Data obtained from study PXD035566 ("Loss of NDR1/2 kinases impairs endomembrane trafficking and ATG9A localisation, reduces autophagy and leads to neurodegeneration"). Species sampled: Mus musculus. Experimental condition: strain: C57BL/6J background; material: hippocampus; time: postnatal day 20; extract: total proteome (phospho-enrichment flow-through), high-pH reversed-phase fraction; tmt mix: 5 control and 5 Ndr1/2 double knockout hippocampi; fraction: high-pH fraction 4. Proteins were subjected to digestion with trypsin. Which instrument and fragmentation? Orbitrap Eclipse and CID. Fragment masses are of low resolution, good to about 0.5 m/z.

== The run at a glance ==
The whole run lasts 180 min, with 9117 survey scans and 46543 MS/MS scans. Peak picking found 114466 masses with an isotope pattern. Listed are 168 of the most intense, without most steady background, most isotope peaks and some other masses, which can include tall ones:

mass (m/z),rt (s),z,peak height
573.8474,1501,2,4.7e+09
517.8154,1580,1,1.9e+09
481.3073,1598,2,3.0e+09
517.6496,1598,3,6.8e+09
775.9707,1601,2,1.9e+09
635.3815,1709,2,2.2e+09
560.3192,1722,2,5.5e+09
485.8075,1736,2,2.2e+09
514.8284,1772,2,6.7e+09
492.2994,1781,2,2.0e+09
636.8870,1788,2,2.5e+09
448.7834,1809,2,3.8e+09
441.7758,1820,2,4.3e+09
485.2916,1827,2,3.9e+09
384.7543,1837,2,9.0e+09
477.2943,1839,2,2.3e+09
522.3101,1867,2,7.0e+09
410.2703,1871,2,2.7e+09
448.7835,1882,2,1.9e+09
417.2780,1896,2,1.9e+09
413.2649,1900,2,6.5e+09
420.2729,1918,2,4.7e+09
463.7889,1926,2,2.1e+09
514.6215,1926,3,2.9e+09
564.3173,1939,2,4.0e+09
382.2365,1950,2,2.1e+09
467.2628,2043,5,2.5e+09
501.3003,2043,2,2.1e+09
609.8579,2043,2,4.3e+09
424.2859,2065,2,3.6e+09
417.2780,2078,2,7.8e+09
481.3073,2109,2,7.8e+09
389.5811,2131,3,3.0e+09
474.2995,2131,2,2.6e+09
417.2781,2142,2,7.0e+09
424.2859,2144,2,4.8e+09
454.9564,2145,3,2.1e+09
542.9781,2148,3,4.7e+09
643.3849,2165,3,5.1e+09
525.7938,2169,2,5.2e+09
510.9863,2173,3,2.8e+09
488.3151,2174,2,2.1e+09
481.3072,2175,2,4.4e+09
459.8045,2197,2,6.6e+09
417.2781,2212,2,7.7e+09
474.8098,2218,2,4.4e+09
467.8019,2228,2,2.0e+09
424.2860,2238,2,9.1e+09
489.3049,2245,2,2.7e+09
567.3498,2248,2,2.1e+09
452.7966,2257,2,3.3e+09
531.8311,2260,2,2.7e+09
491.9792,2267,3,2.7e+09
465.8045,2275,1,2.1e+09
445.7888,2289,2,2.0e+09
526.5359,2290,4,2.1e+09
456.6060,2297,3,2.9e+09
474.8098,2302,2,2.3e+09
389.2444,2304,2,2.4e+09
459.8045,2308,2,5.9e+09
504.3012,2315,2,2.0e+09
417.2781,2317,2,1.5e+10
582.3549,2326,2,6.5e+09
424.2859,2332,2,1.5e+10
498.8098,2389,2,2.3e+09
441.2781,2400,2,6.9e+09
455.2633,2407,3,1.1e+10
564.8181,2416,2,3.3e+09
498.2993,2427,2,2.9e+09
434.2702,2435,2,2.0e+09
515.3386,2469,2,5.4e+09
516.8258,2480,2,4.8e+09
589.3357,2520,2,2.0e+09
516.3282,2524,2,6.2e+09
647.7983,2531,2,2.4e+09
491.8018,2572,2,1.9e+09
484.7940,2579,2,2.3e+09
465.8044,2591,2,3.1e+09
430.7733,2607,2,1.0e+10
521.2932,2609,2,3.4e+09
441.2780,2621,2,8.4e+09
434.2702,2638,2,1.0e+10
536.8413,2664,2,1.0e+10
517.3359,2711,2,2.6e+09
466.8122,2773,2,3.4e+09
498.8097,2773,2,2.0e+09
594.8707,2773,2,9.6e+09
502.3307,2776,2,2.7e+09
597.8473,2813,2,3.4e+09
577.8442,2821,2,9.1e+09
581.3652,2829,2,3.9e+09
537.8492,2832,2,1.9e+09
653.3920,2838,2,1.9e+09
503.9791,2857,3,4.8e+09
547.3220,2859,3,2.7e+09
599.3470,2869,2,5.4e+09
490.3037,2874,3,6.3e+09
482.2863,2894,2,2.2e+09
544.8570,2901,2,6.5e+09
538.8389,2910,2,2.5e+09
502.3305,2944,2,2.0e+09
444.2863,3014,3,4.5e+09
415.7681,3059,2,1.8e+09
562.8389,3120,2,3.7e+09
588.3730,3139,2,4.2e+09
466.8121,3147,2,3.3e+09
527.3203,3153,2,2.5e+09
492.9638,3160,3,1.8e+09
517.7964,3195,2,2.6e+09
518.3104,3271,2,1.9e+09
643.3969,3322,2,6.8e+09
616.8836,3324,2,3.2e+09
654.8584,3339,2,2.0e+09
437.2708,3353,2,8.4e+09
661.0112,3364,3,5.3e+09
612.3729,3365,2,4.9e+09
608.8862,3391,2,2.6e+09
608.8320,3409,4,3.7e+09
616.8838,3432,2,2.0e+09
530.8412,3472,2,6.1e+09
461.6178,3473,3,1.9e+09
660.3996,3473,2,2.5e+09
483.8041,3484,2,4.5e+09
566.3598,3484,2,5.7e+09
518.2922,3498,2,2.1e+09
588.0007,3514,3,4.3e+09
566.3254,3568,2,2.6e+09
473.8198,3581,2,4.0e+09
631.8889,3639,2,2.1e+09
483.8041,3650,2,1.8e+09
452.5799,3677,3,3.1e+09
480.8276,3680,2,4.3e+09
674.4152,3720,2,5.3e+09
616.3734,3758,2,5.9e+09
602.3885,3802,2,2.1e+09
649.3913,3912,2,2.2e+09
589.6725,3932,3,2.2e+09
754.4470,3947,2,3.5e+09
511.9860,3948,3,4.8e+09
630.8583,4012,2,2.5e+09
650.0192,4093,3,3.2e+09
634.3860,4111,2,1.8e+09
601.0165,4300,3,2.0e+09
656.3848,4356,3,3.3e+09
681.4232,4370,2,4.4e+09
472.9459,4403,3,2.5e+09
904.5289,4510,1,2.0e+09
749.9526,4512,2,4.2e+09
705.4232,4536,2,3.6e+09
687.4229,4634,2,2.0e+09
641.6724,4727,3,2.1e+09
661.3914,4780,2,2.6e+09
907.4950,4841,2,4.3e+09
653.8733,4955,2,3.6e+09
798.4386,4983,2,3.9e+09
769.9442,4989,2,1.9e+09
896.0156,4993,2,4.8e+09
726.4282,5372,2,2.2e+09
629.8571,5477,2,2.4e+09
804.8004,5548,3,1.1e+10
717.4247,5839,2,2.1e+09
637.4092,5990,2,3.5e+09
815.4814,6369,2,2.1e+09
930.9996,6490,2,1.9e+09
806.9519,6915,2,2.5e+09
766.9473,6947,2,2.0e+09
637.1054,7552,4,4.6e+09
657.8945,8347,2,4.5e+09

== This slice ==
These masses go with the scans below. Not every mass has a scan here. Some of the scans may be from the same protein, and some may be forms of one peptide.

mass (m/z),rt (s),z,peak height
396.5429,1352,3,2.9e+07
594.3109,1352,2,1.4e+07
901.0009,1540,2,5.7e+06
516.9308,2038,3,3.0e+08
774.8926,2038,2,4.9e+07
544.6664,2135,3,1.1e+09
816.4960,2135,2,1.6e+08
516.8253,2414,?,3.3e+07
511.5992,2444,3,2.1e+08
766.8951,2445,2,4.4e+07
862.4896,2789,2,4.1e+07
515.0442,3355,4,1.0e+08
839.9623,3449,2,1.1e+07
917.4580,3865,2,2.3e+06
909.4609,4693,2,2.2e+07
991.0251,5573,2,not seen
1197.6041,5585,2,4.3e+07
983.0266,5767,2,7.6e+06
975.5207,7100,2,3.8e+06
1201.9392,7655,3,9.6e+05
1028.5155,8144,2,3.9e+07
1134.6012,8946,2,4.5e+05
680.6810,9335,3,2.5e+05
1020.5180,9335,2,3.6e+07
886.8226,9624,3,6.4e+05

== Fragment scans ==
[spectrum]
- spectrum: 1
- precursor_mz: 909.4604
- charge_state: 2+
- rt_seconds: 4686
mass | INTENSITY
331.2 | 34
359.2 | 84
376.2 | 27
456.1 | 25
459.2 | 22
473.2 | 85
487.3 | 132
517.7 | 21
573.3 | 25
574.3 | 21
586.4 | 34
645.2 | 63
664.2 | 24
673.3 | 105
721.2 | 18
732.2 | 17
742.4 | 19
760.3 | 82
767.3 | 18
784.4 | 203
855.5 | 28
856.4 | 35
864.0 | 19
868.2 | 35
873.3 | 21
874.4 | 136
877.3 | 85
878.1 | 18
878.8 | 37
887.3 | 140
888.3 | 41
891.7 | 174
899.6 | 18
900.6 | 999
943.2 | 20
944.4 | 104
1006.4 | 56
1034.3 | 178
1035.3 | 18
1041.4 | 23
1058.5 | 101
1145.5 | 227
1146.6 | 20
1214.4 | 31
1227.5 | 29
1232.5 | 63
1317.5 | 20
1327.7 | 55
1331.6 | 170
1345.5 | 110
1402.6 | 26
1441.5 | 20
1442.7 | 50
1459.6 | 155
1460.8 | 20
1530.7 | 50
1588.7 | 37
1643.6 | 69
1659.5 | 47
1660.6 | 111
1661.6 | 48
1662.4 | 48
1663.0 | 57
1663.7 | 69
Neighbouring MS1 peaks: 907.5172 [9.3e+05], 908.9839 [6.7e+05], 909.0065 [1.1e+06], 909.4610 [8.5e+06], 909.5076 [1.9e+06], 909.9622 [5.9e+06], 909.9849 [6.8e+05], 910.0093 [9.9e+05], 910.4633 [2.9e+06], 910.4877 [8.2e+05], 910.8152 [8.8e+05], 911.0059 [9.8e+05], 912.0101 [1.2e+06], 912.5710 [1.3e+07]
Labelled peaks: {"331.2": "a1", "359.2": "b1", "459.2": "a2", "473.2": "y4", "487.3": "b2", "573.3": "y10 2+", "586.4": "y5", "645.2": "a3", "673.3": "b3", "742.4": "b4-H2O", "760.3": "b4", "767.3": "y7-NH3", "784.4": "y7", "856.4": "b5-H2O", "874.4": "b5", "900.6": "prec-H2O 2+", "944.4": "y8", "1006.4": "a6", "1034.3": "b6", "1035.3": "b6 M+1", "1041.4": "y9-NH3", "1058.5": "y9", "1145.5": "y10", "1146.6": "y10 M+1", "1214.4": "b8-H2O", "1232.5": "b8", "1317.5": "a9", "1331.6": "y11", "1345.5": "b9", "1402.6": "b10", "1441.5": "y12-H2O", "1442.7": "y12-NH3", "1459.6": "y12", "1460.8": "y12 M+1", "1530.7": "b11", "1643.6": "b12"}
Matches: {"(tmt)-EQWSNC(cam)PTIGQIR": "very high, 99%"}
Source protein: Cathepsin B (Ctsb, P10605)

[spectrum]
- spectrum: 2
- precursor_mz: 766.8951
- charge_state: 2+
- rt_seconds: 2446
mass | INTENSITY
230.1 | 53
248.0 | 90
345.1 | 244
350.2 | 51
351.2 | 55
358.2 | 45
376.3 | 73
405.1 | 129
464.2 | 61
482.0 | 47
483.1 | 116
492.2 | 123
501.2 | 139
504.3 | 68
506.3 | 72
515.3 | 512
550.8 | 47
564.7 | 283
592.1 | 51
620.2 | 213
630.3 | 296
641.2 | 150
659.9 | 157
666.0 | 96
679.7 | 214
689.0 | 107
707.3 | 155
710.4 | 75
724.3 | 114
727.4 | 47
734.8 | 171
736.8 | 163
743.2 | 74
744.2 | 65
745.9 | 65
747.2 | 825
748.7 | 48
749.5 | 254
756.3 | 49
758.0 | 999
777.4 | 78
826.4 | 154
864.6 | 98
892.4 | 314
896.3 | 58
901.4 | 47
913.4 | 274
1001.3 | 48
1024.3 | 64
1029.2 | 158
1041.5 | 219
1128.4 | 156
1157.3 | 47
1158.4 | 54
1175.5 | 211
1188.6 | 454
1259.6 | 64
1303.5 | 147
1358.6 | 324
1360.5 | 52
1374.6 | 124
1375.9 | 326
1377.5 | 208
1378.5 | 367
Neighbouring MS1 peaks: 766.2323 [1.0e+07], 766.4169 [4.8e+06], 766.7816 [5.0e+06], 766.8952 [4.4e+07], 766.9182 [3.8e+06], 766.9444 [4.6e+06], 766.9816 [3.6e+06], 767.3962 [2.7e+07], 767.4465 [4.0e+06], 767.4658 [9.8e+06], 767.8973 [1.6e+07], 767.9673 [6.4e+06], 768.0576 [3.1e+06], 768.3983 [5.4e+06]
Labelled peaks: {"345.1": "b1", "405.1": "y3", "464.2": "a2", "492.2": "b2", "504.3": "y4", "515.3": "b7 2+", "564.7": "b8 2+", "620.2": "b3", "630.3": "b9 2+", "641.2": "y5", "679.7": "b10 2+", "707.3": "b4", "747.2": "b5-NH3", "758.0": "prec-H2O 2+", "826.4": "y7", "892.4": "b6", "913.4": "y8", "1024.3": "y9-NH3", "1041.5": "y9", "1128.4": "b8", "1188.6": "y10", "1259.6": "b9", "1358.6": "b10"}
Matches: {"(tmt)-DFQSGQHVMVR": "very high, 99%"}
Source protein: Vesicle-fusing ATPase (Nsf, P46460)

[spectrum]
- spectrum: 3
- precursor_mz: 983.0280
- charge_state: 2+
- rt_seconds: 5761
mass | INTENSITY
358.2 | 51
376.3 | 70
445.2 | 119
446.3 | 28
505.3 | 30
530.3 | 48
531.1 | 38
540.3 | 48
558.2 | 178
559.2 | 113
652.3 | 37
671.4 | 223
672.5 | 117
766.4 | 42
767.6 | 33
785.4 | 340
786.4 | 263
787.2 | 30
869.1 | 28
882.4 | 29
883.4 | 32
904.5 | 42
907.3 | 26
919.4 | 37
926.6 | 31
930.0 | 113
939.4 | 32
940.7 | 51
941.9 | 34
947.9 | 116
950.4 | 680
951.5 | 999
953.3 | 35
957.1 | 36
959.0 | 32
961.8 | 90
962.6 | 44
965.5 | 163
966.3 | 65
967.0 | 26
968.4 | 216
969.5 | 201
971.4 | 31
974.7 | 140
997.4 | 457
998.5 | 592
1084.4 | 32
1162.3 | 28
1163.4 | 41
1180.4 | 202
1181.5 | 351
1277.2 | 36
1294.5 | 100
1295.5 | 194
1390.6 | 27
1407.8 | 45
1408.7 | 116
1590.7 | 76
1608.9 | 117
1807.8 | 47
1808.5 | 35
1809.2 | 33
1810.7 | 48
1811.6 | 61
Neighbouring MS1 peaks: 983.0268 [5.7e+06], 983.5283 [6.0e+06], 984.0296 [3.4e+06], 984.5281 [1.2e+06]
Labelled peaks: {"376.3": "y1", "445.2": "b2", "446.3": "b2 M+1", "505.3": "y2", "530.3": "a3", "540.3": "b3-H2O", "558.2": "b3", "652.3": "y3", "671.4": "b4", "672.5": "b4 M+1", "766.4": "y4", "785.4": "b5", "882.4": "b6", "950.4": "y5-H2O", "968.4": "y5", "997.4": "b7", "1180.4": "y7", "1181.5": "b8-H2O", "1294.5": "y8", "1295.5": "b9-H2O", "1390.6": "y9-NH3", "1407.8": "y9", "1590.7": "y11-NH3"}
Matches: {"(tmt)-QSIINPDW(ox)NFEK(tmt)": "high, 90%"}
Source protein: Vesicle-fusing ATPase (Nsf, P46460)

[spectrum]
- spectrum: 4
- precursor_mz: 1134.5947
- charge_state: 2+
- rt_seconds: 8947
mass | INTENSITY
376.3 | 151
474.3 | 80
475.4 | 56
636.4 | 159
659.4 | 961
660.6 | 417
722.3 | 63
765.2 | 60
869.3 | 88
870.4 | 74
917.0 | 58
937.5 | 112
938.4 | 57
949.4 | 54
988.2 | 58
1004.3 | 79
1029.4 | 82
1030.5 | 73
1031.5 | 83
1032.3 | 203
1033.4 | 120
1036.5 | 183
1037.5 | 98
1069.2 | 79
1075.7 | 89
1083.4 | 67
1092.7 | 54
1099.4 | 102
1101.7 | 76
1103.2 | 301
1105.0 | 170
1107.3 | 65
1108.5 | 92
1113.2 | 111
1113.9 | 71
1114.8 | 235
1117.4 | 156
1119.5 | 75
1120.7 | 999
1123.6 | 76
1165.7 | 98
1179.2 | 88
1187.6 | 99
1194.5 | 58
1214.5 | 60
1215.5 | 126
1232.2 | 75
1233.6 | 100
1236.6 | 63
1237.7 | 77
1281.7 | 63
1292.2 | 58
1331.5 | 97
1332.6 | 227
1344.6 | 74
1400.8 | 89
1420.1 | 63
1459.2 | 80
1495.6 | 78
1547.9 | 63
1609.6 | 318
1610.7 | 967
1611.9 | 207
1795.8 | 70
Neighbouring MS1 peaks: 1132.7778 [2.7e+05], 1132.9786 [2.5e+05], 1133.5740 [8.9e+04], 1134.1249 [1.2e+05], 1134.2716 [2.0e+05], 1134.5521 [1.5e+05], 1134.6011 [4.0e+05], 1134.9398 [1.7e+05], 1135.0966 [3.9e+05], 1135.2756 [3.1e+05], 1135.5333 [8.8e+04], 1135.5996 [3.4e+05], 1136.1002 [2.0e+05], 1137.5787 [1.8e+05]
Labelled peaks: {"376.3": "y1", "474.3": "b2", "659.4": "y4", "660.6": "y4 M+1", "722.3": "b4", "869.3": "b5", "937.5": "y6", "938.4": "y6 M+1", "1004.3": "a6", "1032.3": "b6", "1033.4": "b6 M+1", "1036.5": "y7", "1037.5": "y7 M+1", "1119.5": "b7", "1214.5": "b8-H2O", "1236.6": "y9", "1331.5": "b9", "1609.6": "b11"}
Matches: {"(tmt)-EDTFFYSLVYDPSVK(tmt)": "very high, 99%"}
Source protein: Metastasis-associated protein MTA3 (Mta3, Q924K8)

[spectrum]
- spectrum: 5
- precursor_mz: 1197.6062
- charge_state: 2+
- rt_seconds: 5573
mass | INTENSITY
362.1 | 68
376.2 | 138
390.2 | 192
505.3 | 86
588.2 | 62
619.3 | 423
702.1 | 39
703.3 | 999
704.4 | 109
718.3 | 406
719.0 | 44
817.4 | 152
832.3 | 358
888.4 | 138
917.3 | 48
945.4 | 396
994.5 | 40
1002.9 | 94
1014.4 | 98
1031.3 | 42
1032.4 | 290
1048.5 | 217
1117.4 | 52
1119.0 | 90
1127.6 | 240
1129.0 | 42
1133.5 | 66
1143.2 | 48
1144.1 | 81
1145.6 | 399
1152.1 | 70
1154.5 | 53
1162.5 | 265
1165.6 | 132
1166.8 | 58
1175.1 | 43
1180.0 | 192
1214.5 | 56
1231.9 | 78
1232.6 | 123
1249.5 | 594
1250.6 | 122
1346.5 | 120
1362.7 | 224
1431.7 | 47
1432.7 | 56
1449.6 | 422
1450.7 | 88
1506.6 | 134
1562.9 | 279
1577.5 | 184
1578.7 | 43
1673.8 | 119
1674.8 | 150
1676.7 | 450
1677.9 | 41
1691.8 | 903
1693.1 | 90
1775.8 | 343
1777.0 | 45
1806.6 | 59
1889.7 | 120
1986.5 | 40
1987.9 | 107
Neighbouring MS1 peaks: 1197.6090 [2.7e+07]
Labelled peaks: {"362.1": "a1", "376.2": "y1", "390.2": "b1", "505.3": "y2", "588.2": "b3", "619.3": "y3", "703.3": "b4", "704.4": "b4 M+1", "718.3": "y4", "817.4": "y5", "832.3": "b5", "888.4": "y6", "917.3": "a6", "945.4": "b6", "1002.9": "y16 2+", "1014.4": "b7-H2O", "1032.4": "b7", "1048.5": "y7", "1127.6": "b8-H2O", "1145.6": "b8", "1162.5": "y8", "1214.5": "b9-H2O", "1232.6": "b9 or y9-NH3", "1249.5": "y9", "1250.6": "y9 M+1", "1346.5": "b10", "1362.7": "y10", "1431.7": "y11-H2O", "1432.7": "y11-NH3", "1449.6": "y11", "1450.7": "y11 M+1", "1506.6": "b11", "1562.9": "y12", "1577.5": "b12", "1578.7": "b12 M+1", "1673.8": "y13-H2O", "1674.8": "y13-NH3", "1676.7": "b13", "1677.9": "b13 M+1", "1691.8": "y13", "1775.8": "b14", "1889.7": "b15", "1987.9": "y16-NH3"}
Matches: {"(tmt)-C(cam)PTDELSLSNC(cam)AVVNEK(tmt)": "very high, 99%"}
Source protein: Vesicle-fusing ATPase (Nsf, P46460)

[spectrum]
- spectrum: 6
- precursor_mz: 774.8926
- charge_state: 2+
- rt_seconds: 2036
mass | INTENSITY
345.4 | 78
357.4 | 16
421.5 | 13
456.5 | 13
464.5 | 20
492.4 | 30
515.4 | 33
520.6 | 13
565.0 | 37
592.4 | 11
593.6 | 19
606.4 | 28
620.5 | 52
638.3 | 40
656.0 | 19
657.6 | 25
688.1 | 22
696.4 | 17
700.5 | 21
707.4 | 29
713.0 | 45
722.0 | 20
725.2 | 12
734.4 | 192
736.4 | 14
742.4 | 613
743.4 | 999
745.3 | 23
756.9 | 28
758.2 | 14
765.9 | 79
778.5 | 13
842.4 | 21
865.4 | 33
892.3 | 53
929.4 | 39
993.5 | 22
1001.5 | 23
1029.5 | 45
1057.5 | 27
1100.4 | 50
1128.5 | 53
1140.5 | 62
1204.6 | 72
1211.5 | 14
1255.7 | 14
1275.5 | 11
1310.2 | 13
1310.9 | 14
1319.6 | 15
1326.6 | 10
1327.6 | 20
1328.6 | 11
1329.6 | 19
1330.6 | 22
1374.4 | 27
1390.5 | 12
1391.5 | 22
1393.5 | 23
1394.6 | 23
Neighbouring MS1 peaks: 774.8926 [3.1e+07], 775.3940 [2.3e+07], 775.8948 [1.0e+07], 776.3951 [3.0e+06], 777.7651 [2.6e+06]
Relative to scan 2, this peptide measures about 16.00 Da heavier. Shared peaks include scan 2's b1, b2, b4, b6 and b8. Moved by the same mass: that scan's y7 to 842.4, y8 to 929.4, y9 to 1057.5, y10 to 1204.6.
Labelled peaks: {"345.4": "b1", "492.4": "b2", "707.4": "b4", "765.9": "prec-H2O 2+", "842.4": "y7", "892.3": "b6", "929.4": "y8", "1001.5": "a7", "1029.5": "b7", "1057.5": "y9", "1128.5": "b8", "1204.6": "y10"}
Matches: {"(tmt)-DFQSGQHVM(ox)VR": "very high, 99%"}
Source protein: Vesicle-fusing ATPase (Nsf, P46460)

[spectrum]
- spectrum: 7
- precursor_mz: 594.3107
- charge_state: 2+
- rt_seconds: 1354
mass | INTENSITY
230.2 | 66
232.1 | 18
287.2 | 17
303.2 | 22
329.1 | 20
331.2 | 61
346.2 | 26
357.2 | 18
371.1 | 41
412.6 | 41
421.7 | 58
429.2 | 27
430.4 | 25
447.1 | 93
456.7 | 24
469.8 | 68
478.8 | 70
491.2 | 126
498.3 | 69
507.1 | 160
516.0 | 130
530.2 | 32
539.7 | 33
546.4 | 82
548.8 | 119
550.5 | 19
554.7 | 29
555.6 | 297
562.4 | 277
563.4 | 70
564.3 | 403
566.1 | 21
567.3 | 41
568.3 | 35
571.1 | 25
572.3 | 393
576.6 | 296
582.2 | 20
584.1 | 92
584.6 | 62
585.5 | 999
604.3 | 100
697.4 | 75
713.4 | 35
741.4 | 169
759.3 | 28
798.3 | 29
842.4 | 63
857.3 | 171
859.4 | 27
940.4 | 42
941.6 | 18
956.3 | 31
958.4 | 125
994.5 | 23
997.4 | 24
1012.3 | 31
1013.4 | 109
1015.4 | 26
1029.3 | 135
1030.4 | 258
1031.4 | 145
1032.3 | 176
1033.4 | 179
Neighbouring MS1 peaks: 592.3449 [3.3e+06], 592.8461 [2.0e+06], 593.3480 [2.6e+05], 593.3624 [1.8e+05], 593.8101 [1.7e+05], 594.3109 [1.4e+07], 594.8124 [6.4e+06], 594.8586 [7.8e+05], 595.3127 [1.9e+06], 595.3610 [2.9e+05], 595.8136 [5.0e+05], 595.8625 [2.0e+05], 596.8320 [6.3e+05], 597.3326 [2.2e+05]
Labelled peaks: {"232.1": "y2", "303.2": "a1", "329.1": "y3-NH3", "331.2": "b1", "346.2": "y3", "447.1": "y4", "491.2": "b2", "567.3": "y5-NH3", "585.5": "prec-H2O 2+", "604.3": "b3", "697.4": "y6", "713.4": "a4", "741.4": "b4", "842.4": "b5", "857.3": "y7", "956.3": "b6", "1013.4": "b7"}
Matches: {"(tmt)-TC(cam)IHTNGR": "very high, 99%"}
Source protein: Cathepsin B (Ctsb, P10605)

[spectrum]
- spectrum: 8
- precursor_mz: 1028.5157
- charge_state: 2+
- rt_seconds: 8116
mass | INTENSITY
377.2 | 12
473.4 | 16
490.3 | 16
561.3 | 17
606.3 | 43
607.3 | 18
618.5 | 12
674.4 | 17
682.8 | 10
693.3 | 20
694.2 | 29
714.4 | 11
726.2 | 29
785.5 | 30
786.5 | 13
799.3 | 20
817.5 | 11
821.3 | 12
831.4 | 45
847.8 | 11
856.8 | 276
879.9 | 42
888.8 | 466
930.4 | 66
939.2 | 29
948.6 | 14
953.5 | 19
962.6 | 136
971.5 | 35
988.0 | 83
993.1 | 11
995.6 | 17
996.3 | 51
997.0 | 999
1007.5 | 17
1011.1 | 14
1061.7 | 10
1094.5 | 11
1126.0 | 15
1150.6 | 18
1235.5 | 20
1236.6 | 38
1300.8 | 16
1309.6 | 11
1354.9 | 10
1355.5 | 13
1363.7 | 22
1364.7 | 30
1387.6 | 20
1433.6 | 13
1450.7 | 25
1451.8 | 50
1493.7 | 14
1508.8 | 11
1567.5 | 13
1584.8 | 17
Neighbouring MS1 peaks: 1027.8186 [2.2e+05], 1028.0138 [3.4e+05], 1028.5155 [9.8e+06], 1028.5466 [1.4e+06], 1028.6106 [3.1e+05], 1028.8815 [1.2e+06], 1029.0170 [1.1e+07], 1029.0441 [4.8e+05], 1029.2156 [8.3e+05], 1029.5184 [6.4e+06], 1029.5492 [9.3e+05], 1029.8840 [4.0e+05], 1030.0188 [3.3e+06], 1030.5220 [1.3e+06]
Labelled peaks: {"606.3": "y5", "607.3": "y5 M+1", "693.3": "y6", "888.8": "b14 2+", "1363.7": "b10", "1364.7": "y12-H2O", "1450.7": "b11"}
Matches: {"(tmt)-FLALM(ox)REEGASPLDFD": "very high, 99%"}
Source protein: Vesicle-fusing ATPase (Nsf, P46460)

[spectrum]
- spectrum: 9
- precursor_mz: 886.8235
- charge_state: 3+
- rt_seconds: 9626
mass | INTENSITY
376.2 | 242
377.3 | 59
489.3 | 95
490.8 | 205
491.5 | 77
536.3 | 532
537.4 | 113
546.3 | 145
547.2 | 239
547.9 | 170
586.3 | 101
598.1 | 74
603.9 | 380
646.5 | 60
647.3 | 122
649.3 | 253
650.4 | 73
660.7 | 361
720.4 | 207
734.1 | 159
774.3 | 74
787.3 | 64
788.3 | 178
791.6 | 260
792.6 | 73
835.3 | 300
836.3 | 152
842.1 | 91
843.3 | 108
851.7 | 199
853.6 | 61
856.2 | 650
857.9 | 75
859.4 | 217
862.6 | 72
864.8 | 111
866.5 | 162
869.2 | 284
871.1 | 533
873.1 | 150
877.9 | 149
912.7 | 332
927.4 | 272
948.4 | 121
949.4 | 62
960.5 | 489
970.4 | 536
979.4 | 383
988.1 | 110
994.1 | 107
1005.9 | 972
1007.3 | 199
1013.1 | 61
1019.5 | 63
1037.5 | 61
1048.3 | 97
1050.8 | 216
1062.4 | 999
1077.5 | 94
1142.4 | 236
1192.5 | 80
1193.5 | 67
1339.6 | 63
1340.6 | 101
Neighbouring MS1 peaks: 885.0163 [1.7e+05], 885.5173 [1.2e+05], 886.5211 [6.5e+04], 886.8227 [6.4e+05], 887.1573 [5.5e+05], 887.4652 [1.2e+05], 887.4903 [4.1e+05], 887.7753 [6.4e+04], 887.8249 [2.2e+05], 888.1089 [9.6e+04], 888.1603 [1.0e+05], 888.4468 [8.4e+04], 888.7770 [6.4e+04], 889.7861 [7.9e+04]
Labelled peaks: {"376.2": "y1", "377.3": "y1 M+1", "490.8": "b8 2+", "536.3": "y2", "537.4": "y2 M+1", "586.3": "b4", "603.9": "b10 2+", "649.3": "y3", "650.4": "y3 M+1", "660.7": "b11 2+", "720.4": "y4", "734.1": "b12 2+", "774.3": "y11-H2O 2+", "791.6": "b13 2+", "835.3": "y5", "836.3": "y5 M+1", "843.3": "b7", "856.2": "b14 2+", "912.7": "b15 2+", "948.4": "y6", "949.4": "y6 M+1", "970.4": "b16 2+", "1005.9": "b17 2+", "1037.5": "y16 2+", "1062.4": "b18 2+", "1077.5": "y7", "1142.4": "b19 2+", "1192.5": "y8", "1193.5": "y8 M+1", "1339.6": "y9"}
Matches: {"(tmt)-LGAN(deam)SGLHIIIFDEIDAIC(cam)K(tmt)": "high, 85%"}
Source protein: Vesicle-fusing ATPase (Nsf, P46460)

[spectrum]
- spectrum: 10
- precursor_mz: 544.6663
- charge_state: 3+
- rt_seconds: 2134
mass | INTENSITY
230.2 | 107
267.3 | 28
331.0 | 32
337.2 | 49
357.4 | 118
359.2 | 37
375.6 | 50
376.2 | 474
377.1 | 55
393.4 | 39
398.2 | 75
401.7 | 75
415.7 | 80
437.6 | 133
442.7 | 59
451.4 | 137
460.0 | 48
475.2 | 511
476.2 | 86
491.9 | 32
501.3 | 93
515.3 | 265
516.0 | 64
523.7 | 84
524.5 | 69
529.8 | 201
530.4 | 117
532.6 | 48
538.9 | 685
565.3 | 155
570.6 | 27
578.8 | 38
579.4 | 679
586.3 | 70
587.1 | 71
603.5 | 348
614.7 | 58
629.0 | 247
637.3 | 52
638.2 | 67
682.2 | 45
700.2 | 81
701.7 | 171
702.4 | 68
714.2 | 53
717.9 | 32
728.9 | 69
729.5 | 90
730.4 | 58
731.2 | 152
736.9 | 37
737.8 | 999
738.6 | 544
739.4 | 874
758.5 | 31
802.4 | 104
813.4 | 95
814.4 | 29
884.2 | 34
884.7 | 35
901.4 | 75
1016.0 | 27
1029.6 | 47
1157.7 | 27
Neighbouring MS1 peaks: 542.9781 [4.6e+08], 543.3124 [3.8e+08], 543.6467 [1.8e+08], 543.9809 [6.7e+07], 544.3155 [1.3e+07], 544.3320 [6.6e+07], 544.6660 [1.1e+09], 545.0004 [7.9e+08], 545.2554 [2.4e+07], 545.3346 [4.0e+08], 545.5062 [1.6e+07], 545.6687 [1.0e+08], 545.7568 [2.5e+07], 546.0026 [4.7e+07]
Labelled peaks: {"331.0": "a1", "376.2": "y1", "377.1": "y1 M+1", "401.7": "y5 2+", "415.7": "b5 2+", "451.4": "b6 2+", "475.2": "y2", "476.2": "y2 M+1", "515.3": "b2 or b7 2+", "538.9": "prec-H2O 3+", "579.4": "b8 2+", "586.3": "y3-NH3", "603.5": "y3", "629.0": "b9 2+", "637.3": "y9 2+", "700.2": "b4-NH3", "731.2": "y4", "802.4": "y5", "813.4": "b5-NH3", "814.4": "b5-NH3 M+1", "901.4": "b6", "1029.6": "b7", "1157.7": "b8"}
Matches: {"(tmt)-ERTTIAQQVK(tmt)": "very high, 99%"}
Source protein: Vesicle-fusing ATPase (Nsf, P46460)

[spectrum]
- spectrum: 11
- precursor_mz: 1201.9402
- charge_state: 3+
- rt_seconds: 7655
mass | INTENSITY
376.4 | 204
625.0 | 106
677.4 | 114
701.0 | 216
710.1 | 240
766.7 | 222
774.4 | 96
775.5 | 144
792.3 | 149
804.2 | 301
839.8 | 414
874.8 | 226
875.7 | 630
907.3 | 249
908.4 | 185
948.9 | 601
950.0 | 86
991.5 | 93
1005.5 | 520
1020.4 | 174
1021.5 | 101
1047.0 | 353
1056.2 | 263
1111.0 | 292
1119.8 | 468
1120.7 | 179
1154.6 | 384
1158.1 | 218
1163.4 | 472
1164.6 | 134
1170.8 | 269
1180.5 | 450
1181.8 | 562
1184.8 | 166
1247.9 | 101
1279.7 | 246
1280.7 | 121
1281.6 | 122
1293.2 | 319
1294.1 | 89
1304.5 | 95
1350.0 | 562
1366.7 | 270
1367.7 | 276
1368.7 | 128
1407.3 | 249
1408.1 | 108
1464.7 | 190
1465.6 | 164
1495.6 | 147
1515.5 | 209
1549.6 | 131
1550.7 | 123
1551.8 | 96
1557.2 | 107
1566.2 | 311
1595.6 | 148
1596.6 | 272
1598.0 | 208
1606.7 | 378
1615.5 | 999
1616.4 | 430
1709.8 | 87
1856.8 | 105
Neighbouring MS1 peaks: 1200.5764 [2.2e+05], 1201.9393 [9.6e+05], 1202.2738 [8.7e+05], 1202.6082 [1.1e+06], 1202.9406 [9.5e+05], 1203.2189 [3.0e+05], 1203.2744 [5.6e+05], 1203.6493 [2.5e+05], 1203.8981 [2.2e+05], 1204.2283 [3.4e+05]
Labelled peaks: {"625.0": "b8 2+", "677.4": "y4", "774.4": "y5-H2O", "775.5": "b11 2+", "792.3": "y5", "804.2": "b12 2+", "839.8": "b13 2+", "874.8": "b14 2+", "907.3": "y6", "908.4": "y6 M+1", "948.9": "b15 2+", "991.5": "b6", "1005.5": "b16 2+", "1020.4": "y7", "1021.5": "y7 M+1", "1047.0": "b17-H2O 2+ or b17-NH3 2+", "1111.0": "b18-NH3 2+ or b18-H2O 2+", "1119.8": "b18 2+", "1163.4": "b19 2+", "1180.5": "y8", "1279.7": "y9", "1280.7": "y9 M+1", "1366.7": "y10", "1367.7": "y10 M+1", "1549.6": "b11", "1550.7": "b11 M+1", "1595.6": "y12 or y26 2+", "1606.7": "b12"}
Matches: {"(tmt)-GQFHEYQESTIGAAFLTQSVC(cam)LDDTTVK(tmt)": "very high, 99%"}
Source protein: Ras-related protein Rab-5B (Rab5b, P61021)

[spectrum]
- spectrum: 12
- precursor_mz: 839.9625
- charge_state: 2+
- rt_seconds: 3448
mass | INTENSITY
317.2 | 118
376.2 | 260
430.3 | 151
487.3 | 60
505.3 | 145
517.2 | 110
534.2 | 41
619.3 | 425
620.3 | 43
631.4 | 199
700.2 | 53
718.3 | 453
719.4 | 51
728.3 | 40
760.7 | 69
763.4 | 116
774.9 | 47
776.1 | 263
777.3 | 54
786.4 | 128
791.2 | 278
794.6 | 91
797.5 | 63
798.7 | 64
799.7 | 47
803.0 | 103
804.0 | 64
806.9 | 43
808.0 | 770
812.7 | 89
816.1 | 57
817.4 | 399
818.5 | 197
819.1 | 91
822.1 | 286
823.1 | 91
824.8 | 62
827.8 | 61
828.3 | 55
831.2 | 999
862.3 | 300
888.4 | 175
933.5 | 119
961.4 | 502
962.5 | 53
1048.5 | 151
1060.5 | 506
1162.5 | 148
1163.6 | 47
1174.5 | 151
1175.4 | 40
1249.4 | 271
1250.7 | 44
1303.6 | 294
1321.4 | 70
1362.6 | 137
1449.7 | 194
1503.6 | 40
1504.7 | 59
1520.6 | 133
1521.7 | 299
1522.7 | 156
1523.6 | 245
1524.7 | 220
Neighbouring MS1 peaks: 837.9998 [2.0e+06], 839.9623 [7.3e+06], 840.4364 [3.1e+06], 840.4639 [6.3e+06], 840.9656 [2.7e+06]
Against scan 5, the neutral mass is about 715.29 Da lighter. The peaks in common include that scan's y3, y4, y5, y6, y7, y8, y9 and y10. Moved by the same mass: scan 5's b7 to 317.2 (b1 here), b8 to 430.3 (b2 here), b10 to 631.4 (b4 here), b11 to 791.2 (b5 here), b12 to 862.3 (b6 here).
Labelled peaks: {"317.2": "b1", "376.2": "y1", "430.3": "b2", "487.3": "y2-H2O", "505.3": "y2", "517.2": "b3", "619.3": "y3", "620.3": "y3 M+1", "631.4": "b4", "700.2": "y4-H2O", "718.3": "y4", "719.4": "y4 M+1", "791.2": "b5", "817.4": "y5", "818.5": "y5 M+1", "831.2": "prec-H2O 2+", "862.3": "b6", "888.4": "y6", "933.5": "a7", "961.4": "b7", "962.5": "b7 M+1", "1048.5": "y7", "1060.5": "b8", "1162.5": "y8", "1163.6": "y8 M+1", "1174.5": "b9", "1175.4": "b9 M+1", "1249.4": "y9", "1303.6": "b10", "1362.6": "y10"}
Matches: {"(tmt)-SLSNC(cam)AVVNEK(tmt)": "very high, 99%"}
Source protein: Vesicle-fusing ATPase (Nsf, P46460)

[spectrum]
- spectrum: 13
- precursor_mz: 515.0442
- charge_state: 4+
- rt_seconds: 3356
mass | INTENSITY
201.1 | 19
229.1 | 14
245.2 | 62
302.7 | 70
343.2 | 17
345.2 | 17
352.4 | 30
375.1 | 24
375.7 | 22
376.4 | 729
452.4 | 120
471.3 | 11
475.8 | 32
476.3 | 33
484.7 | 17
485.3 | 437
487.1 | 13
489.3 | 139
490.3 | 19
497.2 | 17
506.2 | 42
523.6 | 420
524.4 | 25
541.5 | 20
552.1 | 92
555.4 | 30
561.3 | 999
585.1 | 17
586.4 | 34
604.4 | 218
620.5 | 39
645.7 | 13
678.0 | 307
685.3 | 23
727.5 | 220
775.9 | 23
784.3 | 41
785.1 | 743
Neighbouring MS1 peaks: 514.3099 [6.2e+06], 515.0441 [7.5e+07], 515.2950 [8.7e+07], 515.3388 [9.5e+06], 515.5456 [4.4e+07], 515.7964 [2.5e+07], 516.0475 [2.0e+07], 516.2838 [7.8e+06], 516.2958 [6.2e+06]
Labelled peaks: {"245.2": "y2 2+", "302.7": "y3 2+", "352.4": "y4 2+", "376.4": "y1", "452.4": "b10 3+", "523.6": "b12 3+", "561.3": "y13 3+ or b13 3+", "586.4": "y3-H2O", "604.4": "y3", "620.5": "b9 2+", "678.0": "b10 2+", "727.5": "b4 or b11 2+", "775.9": "b12-H2O 2+", "785.1": "b12 2+"}
Matches: {"(tmt)-M(ox)RGHQLLSADVDIK(tmt)": "very high, 99%"}
Source protein: Vesicle-fusing ATPase (Nsf, P46460)

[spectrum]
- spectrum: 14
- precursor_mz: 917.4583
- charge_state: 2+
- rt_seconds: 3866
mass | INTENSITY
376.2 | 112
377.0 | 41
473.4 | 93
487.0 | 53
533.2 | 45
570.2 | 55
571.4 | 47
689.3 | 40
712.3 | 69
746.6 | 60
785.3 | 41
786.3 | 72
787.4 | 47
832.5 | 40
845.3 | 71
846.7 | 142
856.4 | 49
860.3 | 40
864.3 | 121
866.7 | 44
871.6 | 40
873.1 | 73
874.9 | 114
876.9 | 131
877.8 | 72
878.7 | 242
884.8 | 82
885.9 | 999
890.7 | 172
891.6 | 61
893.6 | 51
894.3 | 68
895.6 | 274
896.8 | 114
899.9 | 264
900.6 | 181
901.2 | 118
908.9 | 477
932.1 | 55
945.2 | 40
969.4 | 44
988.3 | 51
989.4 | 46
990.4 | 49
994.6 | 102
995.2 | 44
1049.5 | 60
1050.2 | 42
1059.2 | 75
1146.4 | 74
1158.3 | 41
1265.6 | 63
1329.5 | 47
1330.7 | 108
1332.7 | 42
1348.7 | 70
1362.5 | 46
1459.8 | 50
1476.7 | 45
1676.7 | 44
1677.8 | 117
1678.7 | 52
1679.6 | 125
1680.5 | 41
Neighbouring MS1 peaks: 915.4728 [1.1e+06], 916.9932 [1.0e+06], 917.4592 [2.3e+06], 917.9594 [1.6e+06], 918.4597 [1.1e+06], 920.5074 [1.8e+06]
Labelled peaks: {"473.4": "y4", "689.3": "b3", "908.9": "prec-H2O 2+", "1330.7": "y11-NH3"}
Matches: {"(tmt)-EQW(ox)SNC(cam)PTIGQIR": "very low, 30%", "(tmt)-QPC(cam)PTSGSASWASLR": "very low, 10%"}
More than one peptide fits the precursor and some of the fragments.
Source protein: Cathepsin B (Ctsb, P10605), if the peptide is right

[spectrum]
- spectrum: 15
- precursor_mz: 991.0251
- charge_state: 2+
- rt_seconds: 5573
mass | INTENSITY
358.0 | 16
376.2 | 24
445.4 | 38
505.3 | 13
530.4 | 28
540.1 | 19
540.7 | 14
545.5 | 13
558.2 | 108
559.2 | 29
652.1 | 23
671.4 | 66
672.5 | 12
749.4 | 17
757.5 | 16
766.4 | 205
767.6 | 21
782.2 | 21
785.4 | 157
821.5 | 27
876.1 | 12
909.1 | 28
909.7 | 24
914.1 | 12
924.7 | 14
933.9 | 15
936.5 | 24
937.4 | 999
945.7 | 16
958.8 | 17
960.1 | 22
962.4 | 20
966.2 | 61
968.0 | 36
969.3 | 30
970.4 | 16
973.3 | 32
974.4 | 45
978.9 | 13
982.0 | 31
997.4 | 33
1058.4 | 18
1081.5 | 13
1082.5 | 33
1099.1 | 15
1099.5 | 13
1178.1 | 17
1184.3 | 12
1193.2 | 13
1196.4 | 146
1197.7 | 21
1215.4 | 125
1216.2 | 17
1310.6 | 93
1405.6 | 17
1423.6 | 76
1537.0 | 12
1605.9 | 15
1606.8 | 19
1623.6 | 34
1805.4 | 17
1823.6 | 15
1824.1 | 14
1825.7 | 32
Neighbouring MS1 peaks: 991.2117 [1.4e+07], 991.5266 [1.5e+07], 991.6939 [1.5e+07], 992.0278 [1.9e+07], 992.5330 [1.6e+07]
Compared with scan 3, the neutral mass is about 15.99 Da heavier. Shared peaks include scan 3's b2, b3, b4, b5, b7, y1, y3 and y4. Moved by the same mass: scan 3's y7 to 1196.4, y8 to 1310.6, y9 to 1423.6.
Labelled peaks: {"376.2": "y1", "445.4": "b2", "530.4": "a3", "558.2": "b3", "559.2": "b3 M+1", "652.1": "y3", "671.4": "b4", "672.5": "b4 M+1", "766.4": "y4", "767.6": "y4 M+1", "785.4": "b5", "982.0": "prec-H2O 2+", "997.4": "b7", "1082.5": "y6-NH3", "1196.4": "y7", "1215.4": "b8", "1310.6": "y8", "1423.6": "y9", "1623.6": "y11"}
Matches: {"(tmt)-QSIINPDW(diox)NFEK(tmt)": "high, 90%"}
Source protein: Vesicle-fusing ATPase (Nsf, P46460)

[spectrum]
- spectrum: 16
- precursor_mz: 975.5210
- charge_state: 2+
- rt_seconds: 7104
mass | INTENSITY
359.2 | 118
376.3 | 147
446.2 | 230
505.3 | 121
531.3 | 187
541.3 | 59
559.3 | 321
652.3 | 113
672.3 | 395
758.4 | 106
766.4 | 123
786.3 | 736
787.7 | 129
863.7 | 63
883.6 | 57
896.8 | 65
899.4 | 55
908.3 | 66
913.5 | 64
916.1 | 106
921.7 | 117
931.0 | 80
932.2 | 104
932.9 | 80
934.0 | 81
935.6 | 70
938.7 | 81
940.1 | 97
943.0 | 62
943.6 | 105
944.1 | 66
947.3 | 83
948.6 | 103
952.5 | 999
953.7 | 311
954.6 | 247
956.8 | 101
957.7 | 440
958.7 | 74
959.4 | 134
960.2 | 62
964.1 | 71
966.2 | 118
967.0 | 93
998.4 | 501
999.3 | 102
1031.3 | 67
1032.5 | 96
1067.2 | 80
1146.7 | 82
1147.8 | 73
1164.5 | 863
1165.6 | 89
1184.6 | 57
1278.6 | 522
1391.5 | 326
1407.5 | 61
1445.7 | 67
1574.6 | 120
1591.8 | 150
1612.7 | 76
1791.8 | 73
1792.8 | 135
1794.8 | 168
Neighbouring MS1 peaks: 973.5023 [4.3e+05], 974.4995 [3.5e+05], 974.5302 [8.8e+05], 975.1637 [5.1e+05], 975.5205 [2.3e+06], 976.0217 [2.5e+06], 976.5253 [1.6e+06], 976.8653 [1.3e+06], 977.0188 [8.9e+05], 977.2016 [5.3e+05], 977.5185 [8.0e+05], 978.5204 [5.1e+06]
Against scan 3, this peptide measures about 15.01 Da lighter. Recurring here: scan 3's y1, y2, y3 and y4.
Labelled peaks: {"359.2": "b1", "376.3": "y1", "446.2": "b2", "505.3": "y2", "531.3": "a3", "541.3": "b3-H2O", "559.3": "b3", "652.3": "y3", "672.3": "b4", "758.4": "a5", "766.4": "y4", "786.3": "b5", "883.6": "b6", "952.5": "y5", "953.7": "y5 M+1", "998.4": "b7", "999.3": "b7 M+1", "1164.5": "y7", "1165.6": "y7 M+1", "1184.6": "b8", "1278.6": "y8", "1391.5": "y9", "1445.7": "b10", "1574.6": "b11", "1591.8": "y11"}
Matches: {"(tmt)-Q(deam)SIINPDWNFEK(tmt)": "very high, 99%"}
Source protein: Vesicle-fusing ATPase (Nsf, P46460)

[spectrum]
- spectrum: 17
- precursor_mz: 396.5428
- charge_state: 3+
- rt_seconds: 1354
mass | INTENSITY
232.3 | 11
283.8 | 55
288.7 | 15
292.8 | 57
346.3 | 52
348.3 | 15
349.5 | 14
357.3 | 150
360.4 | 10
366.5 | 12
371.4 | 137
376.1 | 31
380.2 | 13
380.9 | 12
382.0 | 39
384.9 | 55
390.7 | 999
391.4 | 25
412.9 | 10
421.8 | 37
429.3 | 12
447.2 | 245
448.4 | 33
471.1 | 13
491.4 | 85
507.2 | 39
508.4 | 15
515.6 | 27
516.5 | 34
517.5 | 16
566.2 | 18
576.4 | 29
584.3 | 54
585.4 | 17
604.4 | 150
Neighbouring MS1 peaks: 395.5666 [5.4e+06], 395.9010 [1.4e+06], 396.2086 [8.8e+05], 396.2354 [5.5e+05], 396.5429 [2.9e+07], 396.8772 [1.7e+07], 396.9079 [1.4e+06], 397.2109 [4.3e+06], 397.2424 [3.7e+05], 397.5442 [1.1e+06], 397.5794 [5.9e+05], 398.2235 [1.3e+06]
Same neutral mass as scan 7, in a different charge state and at about the same time. Shared peaks include scan 7's b2, b3, y3 and y4.
Labelled peaks: {"292.8": "y5 2+", "346.3": "y3", "371.4": "b4 2+", "390.7": "prec-H2O 3+", "421.8": "b5 2+", "447.2": "y4", "448.4": "y4 M+1", "491.4": "b2", "576.4": "a3", "584.3": "y5", "585.4": "y5 M+1", "604.4": "b3"}
Matches: {"(tmt)-TC(cam)IHTNGR": "very high, 99%"}
Source protein: Cathepsin B (Ctsb, P10605)

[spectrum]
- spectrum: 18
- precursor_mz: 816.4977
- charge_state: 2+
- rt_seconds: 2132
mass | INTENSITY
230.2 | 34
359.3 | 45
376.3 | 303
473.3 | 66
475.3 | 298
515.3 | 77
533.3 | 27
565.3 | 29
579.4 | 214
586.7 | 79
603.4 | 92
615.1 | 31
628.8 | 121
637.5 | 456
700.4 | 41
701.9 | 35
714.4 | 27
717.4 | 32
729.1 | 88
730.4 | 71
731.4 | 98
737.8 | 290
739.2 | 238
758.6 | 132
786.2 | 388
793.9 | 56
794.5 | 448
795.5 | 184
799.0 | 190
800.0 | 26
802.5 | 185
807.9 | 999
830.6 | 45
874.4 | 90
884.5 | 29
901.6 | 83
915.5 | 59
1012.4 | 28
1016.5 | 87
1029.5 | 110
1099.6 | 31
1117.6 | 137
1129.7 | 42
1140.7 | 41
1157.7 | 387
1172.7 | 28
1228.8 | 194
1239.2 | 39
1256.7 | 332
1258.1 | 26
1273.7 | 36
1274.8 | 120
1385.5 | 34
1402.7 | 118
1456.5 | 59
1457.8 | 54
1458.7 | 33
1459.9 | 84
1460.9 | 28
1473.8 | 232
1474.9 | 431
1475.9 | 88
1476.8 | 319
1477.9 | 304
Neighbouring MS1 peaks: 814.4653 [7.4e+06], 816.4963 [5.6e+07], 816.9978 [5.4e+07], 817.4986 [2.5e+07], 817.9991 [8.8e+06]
The same neutral mass as scan 10, at another charge and at about the same time. Shared peaks include that scan's b8, b8 2+, y1, y2, y3, y4, y5 and y9 2+.
Labelled peaks: {"376.3": "y1", "475.3": "y2", "515.3": "b2", "579.4": "b8 2+", "603.4": "y3", "637.5": "y9 2+", "700.4": "b4-NH3", "714.4": "y4-NH3", "717.4": "b4", "731.4": "y4", "802.5": "y5", "807.9": "prec-H2O 2+", "830.6": "b5", "884.5": "b6-NH3", "901.6": "b6", "915.5": "y6", "1016.5": "y7", "1029.5": "b7", "1099.6": "y8-H2O", "1117.6": "y8", "1129.7": "a8", "1140.7": "b8-NH3", "1157.7": "b8", "1228.8": "a9", "1256.7": "b9", "1273.7": "y9"}
Matches: {"(tmt)-ERTTIAQQVK(tmt)": "very high, 99%"}
Source protein: Vesicle-fusing ATPase (Nsf, P46460)

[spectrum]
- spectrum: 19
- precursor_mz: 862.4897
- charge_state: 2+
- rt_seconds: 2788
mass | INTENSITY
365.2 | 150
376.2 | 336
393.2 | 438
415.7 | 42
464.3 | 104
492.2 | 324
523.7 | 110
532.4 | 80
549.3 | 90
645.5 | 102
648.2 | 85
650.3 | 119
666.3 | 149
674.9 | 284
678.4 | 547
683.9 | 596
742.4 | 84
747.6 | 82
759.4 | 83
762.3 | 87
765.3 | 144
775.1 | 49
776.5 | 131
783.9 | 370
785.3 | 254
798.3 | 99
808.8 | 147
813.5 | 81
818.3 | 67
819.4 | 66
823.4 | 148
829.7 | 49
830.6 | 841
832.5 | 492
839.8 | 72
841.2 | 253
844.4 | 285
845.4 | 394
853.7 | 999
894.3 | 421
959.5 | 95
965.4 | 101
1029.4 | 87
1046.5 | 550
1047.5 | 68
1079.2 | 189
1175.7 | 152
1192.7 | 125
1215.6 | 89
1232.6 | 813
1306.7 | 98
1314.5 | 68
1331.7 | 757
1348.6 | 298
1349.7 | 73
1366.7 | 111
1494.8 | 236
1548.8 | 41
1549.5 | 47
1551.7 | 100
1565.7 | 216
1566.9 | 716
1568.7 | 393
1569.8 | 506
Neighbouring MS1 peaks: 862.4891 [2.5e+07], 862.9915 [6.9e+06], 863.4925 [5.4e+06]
Labelled peaks: {"365.2": "a1", "376.2": "y1", "393.2": "b1", "415.7": "y5 2+", "464.3": "a2", "492.2": "b2", "523.7": "y7 2+", "532.4": "y2", "549.3": "b3", "645.5": "y3", "650.3": "a4", "674.9": "b10 2+", "678.4": "b4", "742.4": "y4-NH3", "759.4": "y4", "765.3": "b5", "813.5": "y5-NH3", "830.6": "y5", "853.7": "prec-H2O 2+", "894.3": "b6", "959.5": "y6", "965.4": "b7", "1046.5": "y7", "1047.5": "y7 M+1", "1175.7": "y8", "1215.6": "y9-NH3", "1232.6": "y9", "1331.7": "y10", "1348.6": "b10", "1349.7": "b10 M+1"}
Matches: {"(tmt)-YVGESEANIRK(tmt)": "very high, 99%"}
Source protein: Vesicle-fusing ATPase (Nsf, P46460)

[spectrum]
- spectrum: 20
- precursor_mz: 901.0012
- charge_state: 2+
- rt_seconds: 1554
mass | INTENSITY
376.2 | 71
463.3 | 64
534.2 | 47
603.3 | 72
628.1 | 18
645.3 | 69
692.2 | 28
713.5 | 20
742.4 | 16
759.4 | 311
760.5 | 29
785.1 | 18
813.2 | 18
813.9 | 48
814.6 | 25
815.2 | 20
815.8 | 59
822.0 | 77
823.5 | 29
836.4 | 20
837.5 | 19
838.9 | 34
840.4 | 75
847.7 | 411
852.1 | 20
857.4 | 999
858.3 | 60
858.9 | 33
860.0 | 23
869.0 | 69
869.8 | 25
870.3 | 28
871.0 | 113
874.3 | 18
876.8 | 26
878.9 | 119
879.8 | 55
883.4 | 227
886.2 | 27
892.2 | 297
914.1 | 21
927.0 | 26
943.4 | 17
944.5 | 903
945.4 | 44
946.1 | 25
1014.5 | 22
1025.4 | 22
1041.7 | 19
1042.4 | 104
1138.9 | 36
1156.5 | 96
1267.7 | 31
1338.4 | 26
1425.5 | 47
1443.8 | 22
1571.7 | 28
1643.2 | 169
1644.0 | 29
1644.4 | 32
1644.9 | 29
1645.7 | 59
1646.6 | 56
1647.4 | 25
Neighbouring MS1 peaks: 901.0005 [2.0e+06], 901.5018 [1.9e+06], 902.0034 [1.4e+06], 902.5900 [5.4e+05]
Labelled peaks: {"376.2": "y1", "463.3": "y2", "534.2": "y3", "759.4": "y5", "760.5": "y5 M+1", "840.4": "b6-NH3", "857.4": "b6", "858.3": "b6 M+1", "870.3": "y6-NH3", "892.2": "prec-H2O 2+", "944.5": "y7", "945.4": "y7 M+1", "1014.5": "a8", "1025.4": "b8-NH3", "1042.4": "b8", "1156.5": "y9", "1267.7": "b10"}
Matches: {"(tmt)-STARPN(deam)GQPQASK(tmt)": "very high, 99%"}
Source protein: Ras-related protein Rab-5B (Rab5b, P61021)

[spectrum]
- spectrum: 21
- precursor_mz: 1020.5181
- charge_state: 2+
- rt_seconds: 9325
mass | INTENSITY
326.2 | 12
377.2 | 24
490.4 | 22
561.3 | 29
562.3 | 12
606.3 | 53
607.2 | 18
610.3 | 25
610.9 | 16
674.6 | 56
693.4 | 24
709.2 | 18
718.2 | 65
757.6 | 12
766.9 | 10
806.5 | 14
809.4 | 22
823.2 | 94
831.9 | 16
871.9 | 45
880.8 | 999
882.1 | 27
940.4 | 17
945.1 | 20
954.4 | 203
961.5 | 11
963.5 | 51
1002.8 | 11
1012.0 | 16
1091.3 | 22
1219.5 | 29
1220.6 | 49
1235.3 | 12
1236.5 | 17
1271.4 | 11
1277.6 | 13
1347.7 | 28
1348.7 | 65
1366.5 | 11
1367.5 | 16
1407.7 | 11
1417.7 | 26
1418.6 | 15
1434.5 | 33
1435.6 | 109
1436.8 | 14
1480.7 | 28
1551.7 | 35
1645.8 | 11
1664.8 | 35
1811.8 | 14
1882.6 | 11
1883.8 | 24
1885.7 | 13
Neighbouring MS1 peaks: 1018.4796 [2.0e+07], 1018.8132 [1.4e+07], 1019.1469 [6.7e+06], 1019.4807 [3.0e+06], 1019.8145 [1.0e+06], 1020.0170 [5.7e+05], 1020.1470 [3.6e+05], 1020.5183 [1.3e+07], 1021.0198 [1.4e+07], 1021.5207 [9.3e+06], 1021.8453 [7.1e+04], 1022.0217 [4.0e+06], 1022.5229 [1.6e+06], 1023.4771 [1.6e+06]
Compared with scan 8, the neutral mass is about 16.00 Da lighter. Recurring here: that scan's y5 and y6. Moved by the same mass, divided by the ion's charge: scan 8's b10 to 1347.7, b11 to 1434.5, b14 2+ to 880.8.
Labelled peaks: {"377.2": "b1", "490.4": "b2", "561.3": "b3", "562.3": "b3 M+1", "606.3": "y5", "607.2": "y5 M+1", "610.3": "b8 2+", "693.4": "y6", "823.2": "b13 2+ or y15-H2O 2+", "880.8": "b14 2+", "954.4": "b15 2+", "1219.5": "b8", "1347.7": "b10", "1348.7": "y12-H2O", "1417.7": "b11-NH3", "1418.6": "b11-NH3 M+1", "1434.5": "b11"}
Matches: {"(tmt)-FLALMREEGASPLDFD": "very high, 99%"}
Source protein: Vesicle-fusing ATPase (Nsf, P46460)

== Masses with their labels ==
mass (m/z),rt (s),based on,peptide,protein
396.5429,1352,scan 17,(tmt)-TC(cam)IHTNGR,Ctsb
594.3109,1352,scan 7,(tmt)-TC(cam)IHTNGR,Ctsb
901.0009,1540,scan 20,(tmt)-STARPN(deam)GQPQASK(tmt),Rab5b
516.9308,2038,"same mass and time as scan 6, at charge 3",(tmt)-DFQSGQHVM(ox)VR,Nsf
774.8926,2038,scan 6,(tmt)-DFQSGQHVM(ox)VR,Nsf
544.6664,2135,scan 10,(tmt)-ERTTIAQQVK(tmt),Nsf
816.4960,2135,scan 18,(tmt)-ERTTIAQQVK(tmt),Nsf
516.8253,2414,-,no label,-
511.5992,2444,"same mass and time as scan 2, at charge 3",(tmt)-DFQSGQHVMVR,Nsf
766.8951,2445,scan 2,(tmt)-DFQSGQHVMVR,Nsf
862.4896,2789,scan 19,(tmt)-YVGESEANIRK(tmt),Nsf
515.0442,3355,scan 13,(tmt)-M(ox)RGHQLLSADVDIK(tmt),Nsf
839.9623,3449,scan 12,(tmt)-SLSNC(cam)AVVNEK(tmt),Nsf
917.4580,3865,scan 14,(tmt)-EQW(ox)SNC(cam)PTIGQIR (only a guess),"Ctsb, if the peptide is right"
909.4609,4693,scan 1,(tmt)-EQWSNC(cam)PTIGQIR,Ctsb
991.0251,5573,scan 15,(tmt)-QSIINPDW(diox)NFEK(tmt),Nsf
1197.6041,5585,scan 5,(tmt)-C(cam)PTDELSLSNC(cam)AVVNEK(tmt),Nsf
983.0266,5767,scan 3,(tmt)-QSIINPDW(ox)NFEK(tmt),Nsf
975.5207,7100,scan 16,(tmt)-Q(deam)SIINPDWNFEK(tmt),Nsf
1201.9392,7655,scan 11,(tmt)-GQFHEYQESTIGAAFLTQSVC(cam)LDDTTVK(tmt),Rab5b
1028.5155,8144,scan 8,(tmt)-FLALM(ox)REEGASPLDFD,Nsf
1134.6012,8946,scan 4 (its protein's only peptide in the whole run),(tmt)-EDTFFYSLVYDPSVK(tmt),Mta3 (rests on one peptide)
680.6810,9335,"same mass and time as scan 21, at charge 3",(tmt)-FLALMREEGASPLDFD,Nsf
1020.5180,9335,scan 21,(tmt)-FLALMREEGASPLDFD,Nsf
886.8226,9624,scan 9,(tmt)-LGAN(deam)SGLHIIIFDEIDAIC(cam)K(tmt),Nsf

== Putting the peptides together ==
- Scans 1, 7 and 17: 2 peptides of Cathepsin B (Ctsb, P10605). These scans cover residues 88-100 and 121-128 of its 339 residues. Scan 14 may belong here too.
- Scans 2, 3, 5, 6, 8, 9, 10, 12, 13, 15, 16, 18, 19 and 21: 9 peptides of Vesicle-fusing ATPase (Nsf, P46460). These scans cover residues 11-38, 206-217, 294-304, 316-335, 414-427, 690-699 and 729-744 of its 744 residues.
- Scans 11 and 20: 2 peptides of Ras-related protein Rab-5B (Rab5b, P61021). These scans cover residues 5-17 and 43-70 of its 215 residues.